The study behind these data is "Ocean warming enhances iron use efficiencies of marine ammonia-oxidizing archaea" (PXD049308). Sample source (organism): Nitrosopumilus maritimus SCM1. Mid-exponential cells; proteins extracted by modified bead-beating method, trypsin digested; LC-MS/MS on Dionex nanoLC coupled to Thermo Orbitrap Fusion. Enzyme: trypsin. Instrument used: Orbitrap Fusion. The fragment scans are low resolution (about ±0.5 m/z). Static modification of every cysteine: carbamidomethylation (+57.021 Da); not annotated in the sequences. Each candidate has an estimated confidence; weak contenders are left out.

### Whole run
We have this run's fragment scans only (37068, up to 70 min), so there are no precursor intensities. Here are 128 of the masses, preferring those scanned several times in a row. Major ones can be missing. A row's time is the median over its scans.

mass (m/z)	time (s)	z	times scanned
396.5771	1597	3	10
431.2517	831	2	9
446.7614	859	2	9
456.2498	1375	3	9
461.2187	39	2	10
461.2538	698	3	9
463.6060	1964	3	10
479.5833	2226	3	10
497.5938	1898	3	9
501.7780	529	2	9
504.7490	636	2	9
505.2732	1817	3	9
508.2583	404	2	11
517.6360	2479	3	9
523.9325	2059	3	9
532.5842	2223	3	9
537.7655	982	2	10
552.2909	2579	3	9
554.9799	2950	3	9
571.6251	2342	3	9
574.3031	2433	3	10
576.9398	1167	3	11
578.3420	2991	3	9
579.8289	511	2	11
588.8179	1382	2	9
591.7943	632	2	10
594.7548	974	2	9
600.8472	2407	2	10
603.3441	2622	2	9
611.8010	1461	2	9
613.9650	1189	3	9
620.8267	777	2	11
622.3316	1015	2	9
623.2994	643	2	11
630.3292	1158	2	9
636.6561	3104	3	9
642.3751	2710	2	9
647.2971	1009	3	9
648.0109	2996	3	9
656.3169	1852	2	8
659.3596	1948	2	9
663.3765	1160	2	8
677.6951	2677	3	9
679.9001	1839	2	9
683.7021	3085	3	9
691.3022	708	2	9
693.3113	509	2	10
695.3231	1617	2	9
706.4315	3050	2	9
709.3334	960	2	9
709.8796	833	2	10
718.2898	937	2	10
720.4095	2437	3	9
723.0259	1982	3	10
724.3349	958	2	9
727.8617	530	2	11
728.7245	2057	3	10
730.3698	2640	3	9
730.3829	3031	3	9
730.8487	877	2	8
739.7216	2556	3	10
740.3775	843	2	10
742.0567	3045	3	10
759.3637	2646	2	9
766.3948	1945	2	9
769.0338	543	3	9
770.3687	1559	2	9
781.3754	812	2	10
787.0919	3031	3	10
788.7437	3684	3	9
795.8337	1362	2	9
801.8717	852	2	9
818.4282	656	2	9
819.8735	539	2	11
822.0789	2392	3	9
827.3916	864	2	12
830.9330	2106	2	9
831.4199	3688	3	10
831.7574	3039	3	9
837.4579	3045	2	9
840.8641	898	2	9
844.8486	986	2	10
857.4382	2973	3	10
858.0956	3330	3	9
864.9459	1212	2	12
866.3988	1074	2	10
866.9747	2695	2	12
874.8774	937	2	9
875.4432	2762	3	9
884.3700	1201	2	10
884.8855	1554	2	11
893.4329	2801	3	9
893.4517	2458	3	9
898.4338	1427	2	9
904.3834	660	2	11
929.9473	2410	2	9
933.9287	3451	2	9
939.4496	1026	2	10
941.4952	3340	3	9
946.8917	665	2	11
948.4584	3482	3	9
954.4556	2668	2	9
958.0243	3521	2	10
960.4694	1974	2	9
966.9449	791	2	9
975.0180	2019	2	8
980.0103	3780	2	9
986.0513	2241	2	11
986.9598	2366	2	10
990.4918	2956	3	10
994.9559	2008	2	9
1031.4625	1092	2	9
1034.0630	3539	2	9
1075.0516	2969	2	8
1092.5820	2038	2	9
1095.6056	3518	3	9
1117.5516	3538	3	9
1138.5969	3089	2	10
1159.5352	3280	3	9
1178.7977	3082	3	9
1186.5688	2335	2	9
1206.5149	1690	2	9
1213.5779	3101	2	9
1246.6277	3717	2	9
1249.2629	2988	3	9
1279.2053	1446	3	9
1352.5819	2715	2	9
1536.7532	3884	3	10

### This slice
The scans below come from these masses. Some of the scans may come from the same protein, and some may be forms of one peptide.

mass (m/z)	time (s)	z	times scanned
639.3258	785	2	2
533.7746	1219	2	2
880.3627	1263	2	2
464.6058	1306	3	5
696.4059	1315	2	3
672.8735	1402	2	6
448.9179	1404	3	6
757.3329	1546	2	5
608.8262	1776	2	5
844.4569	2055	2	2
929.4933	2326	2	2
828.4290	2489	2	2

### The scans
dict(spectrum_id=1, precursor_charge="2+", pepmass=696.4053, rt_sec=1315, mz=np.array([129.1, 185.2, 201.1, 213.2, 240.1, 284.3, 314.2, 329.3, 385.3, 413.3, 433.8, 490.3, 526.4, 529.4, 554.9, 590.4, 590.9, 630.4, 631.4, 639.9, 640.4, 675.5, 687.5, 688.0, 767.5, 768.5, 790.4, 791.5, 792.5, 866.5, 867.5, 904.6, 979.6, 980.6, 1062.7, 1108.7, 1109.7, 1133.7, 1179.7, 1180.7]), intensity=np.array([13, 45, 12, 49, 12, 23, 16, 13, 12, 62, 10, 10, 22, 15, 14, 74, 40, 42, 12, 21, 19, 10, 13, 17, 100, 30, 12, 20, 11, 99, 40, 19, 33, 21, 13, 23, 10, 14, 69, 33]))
Fragment ions:
* 329.3 = y3 +GPR
* 529.4 = y5 +SL
* 630.4 = y6 +T
* 767.5 = y7 +H
* 866.5 = y8 +V
* 433.8 = y8^2
* 979.6 = y9 +I
* 490.3 = y9^2
* 1108.7 = y10 +E
* 554.9 = y10^2
* 1179.7 = y11 +A
* 590.4 = y11^2
* 639.9 = y12^2 +V
* 213.2 = b2 +IV
* 284.3 = b3 +A
* 413.3 = b4 +E
* 526.4 = b5 +I
* 185.2 = a2
* 385.3 = a4
* 687.5 = precursor-H2O^2
* 631.4 = y6 isotope
* 768.5 = y7 isotope
* 867.5 = y8 isotope
* 980.6 = y9 isotope
* 1109.7 = y10 isotope
* 1180.7 = y11 isotope
Sequences that fit: {"IVAEIVHTSLGPR": 0.99}

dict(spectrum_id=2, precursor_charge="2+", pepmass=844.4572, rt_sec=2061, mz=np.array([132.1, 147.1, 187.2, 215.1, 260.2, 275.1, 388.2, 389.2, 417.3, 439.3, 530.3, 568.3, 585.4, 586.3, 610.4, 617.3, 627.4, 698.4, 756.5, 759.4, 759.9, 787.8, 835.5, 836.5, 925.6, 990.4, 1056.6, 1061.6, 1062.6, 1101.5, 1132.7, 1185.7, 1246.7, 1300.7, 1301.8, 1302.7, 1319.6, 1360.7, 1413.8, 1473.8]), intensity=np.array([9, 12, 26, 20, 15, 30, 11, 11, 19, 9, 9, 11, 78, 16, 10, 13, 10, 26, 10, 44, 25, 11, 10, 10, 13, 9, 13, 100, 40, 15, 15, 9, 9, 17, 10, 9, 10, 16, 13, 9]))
Fragment ions:
* 147.1 = y1 +K
* 417.3 = y4 +GVN
* 530.3 = y5 +L
* 617.3 = y6 +S
* 1061.6 = y10
* 1132.7 = y11 +A
* 1246.7 = y12 +N
* 1360.7 = y13 +N
* 1473.8 = y14 +L
* 215.1 = b2 +TI
* 627.4 = b6
* 610.4 = b6-NH3
* 187.2 = a2
* 1300.7 = a13
* 1062.6 = y10 isotope
Sequences that fit: {"TILNNAPEAFSLGVNK": 0.99}

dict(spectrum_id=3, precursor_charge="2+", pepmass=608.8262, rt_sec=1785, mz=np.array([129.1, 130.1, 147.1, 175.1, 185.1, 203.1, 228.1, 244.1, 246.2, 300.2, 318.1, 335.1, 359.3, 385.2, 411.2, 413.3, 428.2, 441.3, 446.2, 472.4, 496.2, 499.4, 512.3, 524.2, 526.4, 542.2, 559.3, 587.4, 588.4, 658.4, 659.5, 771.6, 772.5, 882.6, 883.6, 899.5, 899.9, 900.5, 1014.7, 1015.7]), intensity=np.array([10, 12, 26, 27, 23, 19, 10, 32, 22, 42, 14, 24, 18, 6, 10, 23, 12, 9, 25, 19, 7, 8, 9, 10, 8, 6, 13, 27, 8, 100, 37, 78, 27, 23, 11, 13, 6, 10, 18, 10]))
Fragment ions:
* 147.1 = y1 +K
* 246.2 = y2 +V
* 359.3 = y3 +I
* 472.4 = y4 +I
* 587.4 = y5 +D
* 658.4 = y6 +A
* 771.6 = y7 +L
* 899.5 = y8 +Q
* 1014.7 = y9 +D
* 203.1 = b2 +DS
* 318.1 = b3 +D
* 446.2 = b4 +Q
* 559.3 = b5 +L
* 129.1 = y1-H2O
* 130.1 = y1-NH3
* 228.1 = y2-H2O
* 882.6 = y8-NH3
* 441.3 = y8-H2O^2
* 185.1 = b2-H2O
* 300.2 = b3-H2O
* 428.2 = b4-H2O
* 542.2 = b5-NH3
* 175.1 = a2
* 588.4 = y5 isotope
* 659.5 = y6 isotope
* 772.5 = y7 isotope
* 883.6 = y8-NH3 isotope
* 1015.7 = y9 isotope
Sequences that fit: {"DSDQLADIIVK": 0.99}

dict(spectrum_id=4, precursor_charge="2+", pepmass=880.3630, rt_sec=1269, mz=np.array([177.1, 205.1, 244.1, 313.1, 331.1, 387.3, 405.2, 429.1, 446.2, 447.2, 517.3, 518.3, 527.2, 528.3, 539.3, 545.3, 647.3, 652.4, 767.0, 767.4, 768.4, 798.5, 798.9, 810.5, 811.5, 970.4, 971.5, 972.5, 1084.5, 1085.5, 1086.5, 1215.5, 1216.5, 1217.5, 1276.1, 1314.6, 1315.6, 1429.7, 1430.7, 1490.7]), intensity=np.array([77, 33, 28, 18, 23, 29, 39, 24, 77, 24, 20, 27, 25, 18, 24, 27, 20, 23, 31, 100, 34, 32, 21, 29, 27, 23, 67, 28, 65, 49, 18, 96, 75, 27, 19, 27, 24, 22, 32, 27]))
Fragment ions:
* 405.2 = y3 +EEK
* 518.3 = y4 +I
* 647.3 = y5 +E
* 810.5 = y6 +Y
* 970.4 = y7 +C
* 1084.5 = y8 +N
* 1215.5 = y9 +M
* 1314.6 = y10 +V
* 1429.7 = y11 +D
* 331.1 = b3 +DSQ
* 446.2 = b4 +D
* 545.3 = b5 +V
* 387.3 = y3-H2O
* 313.1 = b3-H2O
* 429.1 = b4-NH3
* 527.2 = b5-H2O
* 517.3 = a5
* 447.2 = b4 isotope
* 1085.5 = y8 isotope
* 1216.5 = y9 isotope
* 1315.6 = y10 isotope
Sequences that fit: {"DSQDVMNCYEIEEK": 0.99}

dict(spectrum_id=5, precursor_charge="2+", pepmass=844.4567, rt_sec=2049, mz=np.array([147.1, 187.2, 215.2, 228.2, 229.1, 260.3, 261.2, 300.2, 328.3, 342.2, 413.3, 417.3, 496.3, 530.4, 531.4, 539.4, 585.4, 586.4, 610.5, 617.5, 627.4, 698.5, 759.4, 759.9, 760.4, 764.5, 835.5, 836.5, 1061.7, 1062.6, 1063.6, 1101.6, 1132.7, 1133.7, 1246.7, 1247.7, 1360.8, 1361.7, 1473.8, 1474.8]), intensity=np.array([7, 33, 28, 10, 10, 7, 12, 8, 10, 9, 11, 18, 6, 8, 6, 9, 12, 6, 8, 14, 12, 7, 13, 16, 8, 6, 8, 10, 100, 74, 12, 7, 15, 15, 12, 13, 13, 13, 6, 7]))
The same precursor as scan 2 and at about the same time. The peaks in common include that scan's y4, y5, y6, y10, y11, y12, y13 and y14.
Fragment ions:
* 147.1 = y1 +K
* 261.2 = y2 +N
* 417.3 = y4 +GV
* 530.4 = y5 +L
* 617.5 = y6 +S
* 764.5 = y7 +F
* 1061.7 = y10 +PEA
* 1132.7 = y11 +A
* 1246.7 = y12 +N
* 1360.8 = y13 +N
* 1473.8 = y14 +L
* 215.2 = b2 +TI
* 328.3 = b3 +L
* 627.4 = b6 +NNA
* 342.2 = y3-H2O
* 539.4 = b5-NH3
* 610.5 = b6-NH3
* 836.5 = b8-NH3
* 187.2 = a2
* 300.2 = a3
* 1062.6 = y10 isotope
* 1361.7 = y13 isotope
* 1474.8 = y14 isotope
Sequences that fit: {"TILNNAPEAFSLGVNK": 0.99}

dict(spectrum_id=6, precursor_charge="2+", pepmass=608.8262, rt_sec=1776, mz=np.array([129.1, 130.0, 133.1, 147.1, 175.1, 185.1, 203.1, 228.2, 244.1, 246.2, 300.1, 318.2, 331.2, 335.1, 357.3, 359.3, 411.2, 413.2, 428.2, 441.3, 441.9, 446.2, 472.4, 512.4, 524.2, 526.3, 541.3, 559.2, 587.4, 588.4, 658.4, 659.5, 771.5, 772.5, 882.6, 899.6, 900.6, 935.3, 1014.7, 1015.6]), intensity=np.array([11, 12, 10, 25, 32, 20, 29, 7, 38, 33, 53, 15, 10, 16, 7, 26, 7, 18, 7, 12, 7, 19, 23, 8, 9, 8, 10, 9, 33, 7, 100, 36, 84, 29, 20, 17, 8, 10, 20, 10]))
The same precursor as scan 3 and at about the same time. The peaks in common include that scan's y2, y3, y4, y5, y6, y7, y8 and y9.
Fragment ions:
* 147.1 = y1 +K
* 246.2 = y2 +V
* 359.3 = y3 +I
* 472.4 = y4 +I
* 587.4 = y5 +D
* 658.4 = y6 +A
* 771.5 = y7 +L
* 899.6 = y8 +Q
* 1014.7 = y9 +D
* 203.1 = b2 +DS
* 318.2 = b3 +D
* 446.2 = b4 +Q
* 559.2 = b5 +L
* 129.1 = y1-H2O
* 130.0 = y1-NH3
* 228.2 = y2-H2O
* 882.6 = y8-NH3
* 441.3 = y8-H2O^2
* 185.1 = b2-H2O
* 300.1 = b3-H2O
* 428.2 = b4-H2O
* 541.3 = b5-H2O
* 175.1 = a2
* 588.4 = y5 isotope
* 659.5 = y6 isotope
* 772.5 = y7 isotope
* 900.6 = y8 isotope
* 1015.6 = y9 isotope
Sequences that fit: {"DSDQLADIIVK": 0.99}

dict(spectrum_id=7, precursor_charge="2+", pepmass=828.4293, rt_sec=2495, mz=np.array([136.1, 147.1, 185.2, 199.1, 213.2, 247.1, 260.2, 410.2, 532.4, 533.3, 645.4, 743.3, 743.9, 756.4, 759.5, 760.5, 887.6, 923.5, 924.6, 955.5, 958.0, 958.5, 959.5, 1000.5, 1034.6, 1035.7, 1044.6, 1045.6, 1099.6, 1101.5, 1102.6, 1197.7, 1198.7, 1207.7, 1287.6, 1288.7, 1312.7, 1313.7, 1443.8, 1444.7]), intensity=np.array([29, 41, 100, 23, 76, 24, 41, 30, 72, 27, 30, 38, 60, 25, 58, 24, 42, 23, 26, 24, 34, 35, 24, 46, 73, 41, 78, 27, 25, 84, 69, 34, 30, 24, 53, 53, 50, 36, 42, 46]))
Fragment ions:
* 147.1 = y1 +K
* 260.2 = y2 +L
* 532.4 = y5 +GTN
* 645.4 = y6 +I
* 759.5 = y7 +N
* 887.6 = y8 +Q
* 1034.6 = y9 +F
* 1197.7 = y10 +Y
* 1312.7 = y11 +D
* 1443.8 = y12 +M
* 213.2 = b2 +LV
* 185.2 = a2
* 136.1 = immonium Y
* 533.3 = y5 isotope
* 760.5 = y7 isotope
* 1035.7 = y9 isotope
* 1198.7 = y10 isotope
* 1313.7 = y11 isotope
* 1444.7 = y12 isotope
Sequences that fit: {"LVMDYFQNIGTNLK": 0.99}

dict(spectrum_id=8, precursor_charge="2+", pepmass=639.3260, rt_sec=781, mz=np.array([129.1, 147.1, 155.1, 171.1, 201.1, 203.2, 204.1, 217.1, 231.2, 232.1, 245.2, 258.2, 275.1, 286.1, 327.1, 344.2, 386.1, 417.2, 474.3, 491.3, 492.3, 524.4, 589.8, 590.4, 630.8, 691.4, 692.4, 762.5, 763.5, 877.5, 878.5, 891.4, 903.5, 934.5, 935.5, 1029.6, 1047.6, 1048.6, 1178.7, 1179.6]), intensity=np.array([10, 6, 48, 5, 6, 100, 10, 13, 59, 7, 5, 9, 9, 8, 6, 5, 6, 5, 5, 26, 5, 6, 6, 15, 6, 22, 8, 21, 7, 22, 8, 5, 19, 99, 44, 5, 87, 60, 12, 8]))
Fragment ions:
* 147.1 = y1 +K
* 275.1 = y2 +Q
* 491.3 = y4 +SE
* 590.4 = y5 +V
* 691.4 = y6 +T
* 762.5 = y7 +A
* 877.5 = y8 +D
* 934.5 = y9 +G
* 1047.6 = y10 +L
* 524.4 = y10^2
* 1178.7 = y11 +M
* 589.8 = y11^2
* 231.2 = b2 +VM
* 344.2 = b3 +L
* 129.1 = y1-H2O
* 258.2 = y2-NH3
* 474.3 = y4-NH3
* 1029.6 = y10-H2O
* 203.2 = a2
* 492.3 = y4 isotope
* 692.4 = y6 isotope
* 763.5 = y7 isotope
* 878.5 = y8 isotope
* 935.5 = y9 isotope
* 1048.6 = y10 isotope
* 1179.6 = y11 isotope
Sequences that fit: {"VMLGDATVSEQK": 0.99}

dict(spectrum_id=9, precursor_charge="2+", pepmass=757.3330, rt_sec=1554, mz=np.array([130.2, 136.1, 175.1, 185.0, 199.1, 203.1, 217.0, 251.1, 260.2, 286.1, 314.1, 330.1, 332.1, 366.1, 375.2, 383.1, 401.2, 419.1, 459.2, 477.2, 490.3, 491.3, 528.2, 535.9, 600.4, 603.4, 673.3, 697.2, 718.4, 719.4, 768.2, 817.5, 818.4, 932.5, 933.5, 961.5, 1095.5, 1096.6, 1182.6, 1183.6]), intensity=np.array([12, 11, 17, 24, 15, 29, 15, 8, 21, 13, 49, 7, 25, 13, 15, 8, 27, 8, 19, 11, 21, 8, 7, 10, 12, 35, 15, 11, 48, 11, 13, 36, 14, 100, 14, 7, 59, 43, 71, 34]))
Fragment ions:
* 260.2 = y2 +IK
* 375.2 = y3 +D
* 490.3 = y4 +D
* 603.4 = y5 +I
* 718.4 = y6 +D
* 817.5 = y7 +V
* 932.5 = y8 +D
* 1095.5 = y9 +Y
* 1182.6 = y10 +S
* 203.1 = b2 +DS
* 332.1 = b3 +E
* 419.1 = b4 +S
* 697.2 = b6 +YD
* 130.2 = y1-NH3
* 185.0 = b2-H2O
* 314.1 = b3-H2O
* 401.2 = b4-H2O
* 175.1 = a2
* 136.1 = immonium Y
* 491.3 = y4 isotope
* 719.4 = y6 isotope
* 818.4 = y7 isotope
* 933.5 = y8 isotope
* 1096.6 = y9 isotope
* 1183.6 = y10 isotope
Sequences that fit: {"DSESYDVDIDDIK": 0.99}

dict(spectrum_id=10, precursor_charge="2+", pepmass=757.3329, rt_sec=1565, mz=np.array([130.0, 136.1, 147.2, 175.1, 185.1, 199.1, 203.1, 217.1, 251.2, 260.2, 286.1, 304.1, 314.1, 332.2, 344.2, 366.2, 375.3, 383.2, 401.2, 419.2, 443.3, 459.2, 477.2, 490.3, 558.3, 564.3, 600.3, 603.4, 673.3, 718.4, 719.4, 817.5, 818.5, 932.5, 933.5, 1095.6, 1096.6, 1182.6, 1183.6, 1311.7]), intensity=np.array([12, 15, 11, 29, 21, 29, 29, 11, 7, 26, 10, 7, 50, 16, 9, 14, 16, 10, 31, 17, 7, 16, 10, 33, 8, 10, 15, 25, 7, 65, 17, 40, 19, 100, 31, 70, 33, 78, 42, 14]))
Same precursor as scan 9 and at about the same time. Recurring here: that scan's y3, y4, y5, y6, y7, y8, y9 and y10.
Fragment ions:
* 147.2 = y1 +K
* 260.2 = y2 +I
* 375.3 = y3 +D
* 490.3 = y4 +D
* 603.4 = y5 +I
* 718.4 = y6 +D
* 817.5 = y7 +V
* 932.5 = y8 +D
* 1095.6 = y9 +Y
* 1182.6 = y10 +S
* 1311.7 = y11 +E
* 203.1 = b2 +DS
* 332.2 = b3 +E
* 419.2 = b4 +S
* 130.0 = y1-NH3
* 185.1 = b2-H2O
* 314.1 = b3-H2O
* 401.2 = b4-H2O
* 564.3 = b5-H2O
* 175.1 = a2
* 304.1 = a3
* 136.1 = immonium Y
* 719.4 = y6 isotope
* 818.5 = y7 isotope
* 933.5 = y8 isotope
* 1096.6 = y9 isotope
* 1183.6 = y10 isotope
Sequences that fit: {"DSESYDVDIDDIK": 0.99}

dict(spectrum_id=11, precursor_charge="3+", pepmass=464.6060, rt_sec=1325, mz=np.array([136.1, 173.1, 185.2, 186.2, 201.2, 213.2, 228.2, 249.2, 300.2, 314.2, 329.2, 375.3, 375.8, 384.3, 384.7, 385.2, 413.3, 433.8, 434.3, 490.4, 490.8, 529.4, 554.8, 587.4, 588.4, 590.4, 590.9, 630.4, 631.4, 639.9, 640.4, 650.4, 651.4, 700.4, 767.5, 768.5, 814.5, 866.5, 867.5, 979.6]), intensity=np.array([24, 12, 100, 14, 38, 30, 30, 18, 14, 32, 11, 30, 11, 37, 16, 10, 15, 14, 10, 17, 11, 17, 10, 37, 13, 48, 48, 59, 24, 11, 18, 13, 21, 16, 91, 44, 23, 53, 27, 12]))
The same neutral mass as scan 1, at another charge and at about the same time. Recurring here: that scan's y7, y8, y8^2, y9, y9^2, y10^2, y11^2 and y12^2.
Fragment ions:
* 329.2 = y3 +GPR
* 529.4 = y5 +SL
* 630.4 = y6 +T
* 767.5 = y7 +H
* 384.3 = y7^2
* 866.5 = y8 +V
* 433.8 = y8^2
* 979.6 = y9 +I
* 490.4 = y9^2
* 554.8 = y10^2 +E
* 590.4 = y11^2 +A
* 639.9 = y12^2 +V
* 213.2 = b2 +IV
* 413.3 = b4 +AE
* 185.2 = a2
* 631.4 = y6 isotope
* 768.5 = y7 isotope
* 867.5 = y8 isotope
Sequences that fit: {"IVAEIVHTSLGPR": 0.99}

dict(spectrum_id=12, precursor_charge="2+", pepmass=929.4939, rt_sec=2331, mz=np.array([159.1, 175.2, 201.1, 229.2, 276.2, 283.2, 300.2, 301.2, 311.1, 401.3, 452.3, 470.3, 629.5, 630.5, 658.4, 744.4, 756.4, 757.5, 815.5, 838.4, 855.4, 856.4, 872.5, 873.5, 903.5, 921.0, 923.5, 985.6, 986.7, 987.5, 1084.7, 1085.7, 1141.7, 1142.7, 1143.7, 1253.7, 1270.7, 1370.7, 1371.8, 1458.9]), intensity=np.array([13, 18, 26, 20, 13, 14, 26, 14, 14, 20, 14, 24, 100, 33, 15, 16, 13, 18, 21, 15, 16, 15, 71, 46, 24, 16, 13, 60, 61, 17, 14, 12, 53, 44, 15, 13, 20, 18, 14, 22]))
Fragment ions:
* 175.2 = y1 +R
* 629.5 = y5
* 744.4 = y6 +D
* 815.5 = y7 +A
* 872.5 = y8 +G
* 985.6 = y9 +I
* 1084.7 = y10 +V
* 1141.7 = y11 +G
* 1370.7 = y13 +TQ
* 229.2 = b2 +DI
* 300.2 = b3 +A
* 401.3 = b4 +T
* 986.7 = b10
* 283.2 = b3-NH3
* 470.3 = b5-H2O
* 756.4 = b8-H2O
* 757.5 = b8-NH3
* 201.1 = a2
* 855.4 = b9-H2O or y8-NH3
* 630.5 = y5 isotope
* 987.5 = b10 isotope
* 1142.7 = y11 isotope
* 1371.8 = y13 isotope
Sequences that fit: {"DIATSTQGVIGADPILMR": 0.99}

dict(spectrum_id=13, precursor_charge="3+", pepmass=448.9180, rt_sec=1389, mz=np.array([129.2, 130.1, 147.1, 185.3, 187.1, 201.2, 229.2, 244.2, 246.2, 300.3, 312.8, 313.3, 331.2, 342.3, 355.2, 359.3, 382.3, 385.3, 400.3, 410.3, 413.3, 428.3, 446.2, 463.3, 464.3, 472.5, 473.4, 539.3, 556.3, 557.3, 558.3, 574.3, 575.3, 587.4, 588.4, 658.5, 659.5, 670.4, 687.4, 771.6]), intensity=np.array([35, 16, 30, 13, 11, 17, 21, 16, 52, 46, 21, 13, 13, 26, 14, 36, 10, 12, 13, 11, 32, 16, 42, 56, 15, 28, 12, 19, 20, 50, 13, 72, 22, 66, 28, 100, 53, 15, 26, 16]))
Compared with scan 3, this peptide measures about 128.09 Da heavier. Recurring here: that scan's y1, y2, y3, y4, y5, y6 and y7. Moved by the same mass: that scan's b2 to 331.2 (b3 here), b3 to 446.2 (b4 here), b4 to 574.3 (b5 here), b5 to 687.4 (b6 here).
Fragment ions:
* 147.1 = y1 +K
* 246.2 = y2 +V
* 359.3 = y3 +I
* 472.5 = y4 +I
* 587.4 = y5 +D
* 658.5 = y6 +A
* 771.6 = y7 +L
* 244.2 = b2 +KD
* 331.2 = b3 +S
* 446.2 = b4 +D
* 574.3 = b5 +Q
* 687.4 = b6 +L
* 129.2 = y1-H2O
* 229.2 = y2-NH3
* 342.3 = y3-NH3
* 313.3 = b3-H2O
* 556.3 = b5-H2O
* 557.3 = b5-NH3
* 670.4 = b6-NH3
* 428.3 = b4-H2O or b8-H2O^2
* 473.4 = y4 isotope
* 558.3 = b5-NH3 isotope
* 575.3 = b5 isotope
* 588.4 = y5 isotope
* 659.5 = y6 isotope
Sequences that fit: {"KDSDQLADIIVK": 0.99}

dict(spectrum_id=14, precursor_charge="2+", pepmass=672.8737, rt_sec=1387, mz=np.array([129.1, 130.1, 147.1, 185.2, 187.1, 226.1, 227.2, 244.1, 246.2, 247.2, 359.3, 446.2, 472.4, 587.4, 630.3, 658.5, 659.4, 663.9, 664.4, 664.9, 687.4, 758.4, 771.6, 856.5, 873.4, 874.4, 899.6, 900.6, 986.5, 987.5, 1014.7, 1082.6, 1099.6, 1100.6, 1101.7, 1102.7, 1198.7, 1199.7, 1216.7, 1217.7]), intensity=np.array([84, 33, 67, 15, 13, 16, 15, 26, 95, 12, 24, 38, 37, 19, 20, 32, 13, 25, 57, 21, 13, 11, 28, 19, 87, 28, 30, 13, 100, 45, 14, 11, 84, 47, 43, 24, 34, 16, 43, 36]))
The same neutral mass as scan 13, in a different charge state and at about the same time. Shared peaks include that scan's b6, y1, y2, y3, y4, y5, y6 and y7.
Fragment ions:
* 147.1 = y1 +K
* 246.2 = y2 +V
* 359.3 = y3 +I
* 472.4 = y4 +I
* 587.4 = y5 +D
* 658.5 = y6 +A
* 771.6 = y7 +L
* 899.6 = y8 +Q
* 1014.7 = y9 +D
* 1101.7 = y10 +S
* 1216.7 = y11 +D
* 244.1 = b2 +KD
* 446.2 = b4 +SD
* 687.4 = b6 +QL
* 758.4 = b7 +A
* 873.4 = b8 +D
* 986.5 = b9 +I
* 1099.6 = b10 +I
* 1198.7 = b11 +V
* 129.1 = y1-H2O
* 226.1 = b2-H2O
* 856.5 = b8-NH3
* 1082.6 = b10-NH3
* 663.9 = precursor-H2O^2
* 659.4 = y6 isotope
* 874.4 = b8 isotope
* 900.6 = y8 isotope
* 987.5 = b9 isotope
* 1100.6 = b10 isotope
* 1102.7 = y10 isotope
* 1217.7 = y11 isotope
Sequences that fit: {"KDSDQLADIIVK": 0.99}

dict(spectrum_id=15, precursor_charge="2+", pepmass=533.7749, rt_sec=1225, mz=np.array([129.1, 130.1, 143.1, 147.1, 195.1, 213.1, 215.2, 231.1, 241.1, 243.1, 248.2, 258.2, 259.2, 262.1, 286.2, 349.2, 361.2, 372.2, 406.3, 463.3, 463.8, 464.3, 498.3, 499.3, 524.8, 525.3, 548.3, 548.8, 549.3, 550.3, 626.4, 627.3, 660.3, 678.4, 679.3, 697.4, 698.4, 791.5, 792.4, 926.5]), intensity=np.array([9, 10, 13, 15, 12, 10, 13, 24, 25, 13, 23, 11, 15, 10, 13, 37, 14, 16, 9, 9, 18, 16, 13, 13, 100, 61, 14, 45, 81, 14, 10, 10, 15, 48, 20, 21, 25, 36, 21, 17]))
Fragment ions:
* 147.1 = y1 +K
* 262.1 = y2 +D
* 349.2 = y3 +S
* 549.3 = y5 +SI
* 678.4 = y6 +E
* 791.5 = y7 +L
* 129.1 = y1-H2O
* 130.1 = y1-NH3
* 660.3 = y6-H2O
* 258.2 = b2-H2O
* 259.2 = b2-NH3
* 372.2 = b3-NH3
* 248.2 = a2
* 361.2 = a3
* 524.8 = precursor-H2O^2
* 550.3 = y5 isotope
* 679.3 = y6 isotope
* 792.4 = y7 isotope
Sequences that fit: {"QFLESISDK": 0.99}

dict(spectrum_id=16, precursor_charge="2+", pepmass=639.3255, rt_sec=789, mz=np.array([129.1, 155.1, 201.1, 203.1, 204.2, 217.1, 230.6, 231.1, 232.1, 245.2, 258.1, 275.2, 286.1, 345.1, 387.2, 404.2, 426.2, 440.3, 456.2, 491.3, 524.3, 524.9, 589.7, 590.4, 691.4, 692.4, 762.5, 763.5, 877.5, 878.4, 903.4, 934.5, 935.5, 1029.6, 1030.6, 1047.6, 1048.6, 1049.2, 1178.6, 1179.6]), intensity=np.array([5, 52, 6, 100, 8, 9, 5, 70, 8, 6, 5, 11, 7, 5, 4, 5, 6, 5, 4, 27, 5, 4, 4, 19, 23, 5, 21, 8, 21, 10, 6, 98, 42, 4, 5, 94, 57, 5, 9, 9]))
The same precursor as scan 8 and at about the same time. The peaks in common include that scan's y6, y7, y8, y9, y10, y10^2, y11 and y11^2.
Fragment ions:
* 275.2 = y2 +QK
* 404.2 = y3 +E
* 491.3 = y4 +S
* 590.4 = y5 +V
* 691.4 = y6 +T
* 762.5 = y7 +A
* 877.5 = y8 +D
* 934.5 = y9 +G
* 1047.6 = y10 +L
* 524.3 = y10^2
* 1178.6 = y11 +M
* 589.7 = y11^2
* 231.1 = b2 +VM
* 129.1 = y1-H2O
* 258.1 = y2-NH3
* 387.2 = y3-NH3
* 1029.6 = y10-H2O
* 1030.6 = y10-NH3
* 203.1 = a2
* 692.4 = y6 isotope
* 763.5 = y7 isotope
* 878.4 = y8 isotope
* 935.5 = y9 isotope
* 1048.6 = y10 isotope
Sequences that fit: {"VMLGDATVSEQK": 0.99}

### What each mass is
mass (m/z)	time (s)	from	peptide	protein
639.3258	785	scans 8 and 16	VMLGDATVSEQK	Uncharacterized protein (A9A1B0)
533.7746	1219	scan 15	QFLESISDK	Thermosome (A9A3Y8)
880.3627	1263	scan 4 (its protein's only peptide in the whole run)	DSQDVMNCYEIEEK	Uncharacterized protein (A9A3B0) (rests on one peptide)
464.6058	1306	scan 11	IVAEIVHTSLGPR	Thermosome (A9A3Y8)
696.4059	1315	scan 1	IVAEIVHTSLGPR	Thermosome (A9A3Y8)
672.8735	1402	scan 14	KDSDQLADIIVK	Thermosome (A9A3Y8)
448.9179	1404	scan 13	KDSDQLADIIVK	Thermosome (A9A3Y8)
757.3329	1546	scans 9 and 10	DSESYDVDIDDIK	Thermosome (A9A3Y8)
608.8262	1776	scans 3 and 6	DSDQLADIIVK	Thermosome (A9A3Y8)
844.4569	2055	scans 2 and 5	TILNNAPEAFSLGVNK	NHL repeat containing protein (A9A187)
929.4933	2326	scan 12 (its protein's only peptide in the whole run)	DIATSTQGVIGADPILMR	Cation diffusion facilitator family transporter (A9A444) (rests on one peptide)
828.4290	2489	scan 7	LVMDYFQNIGTNLK	Uncharacterized protein (A9A1B0)

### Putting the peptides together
- Scans 1, 3, 6, 9, 10, 11, 13, 14 and 15: 5 peptides of Thermosome (Nmar_1792, A9A3Y8). These scans cover residues 38-50, 141-149, 173-184 and 193-205 of its 570 residues.
- Scans 7, 8 and 16: 2 peptides of Uncharacterized protein (Nmar_0849, A9A1B0). These scans cover residues 41-52 and 58-71 of its 278 residues.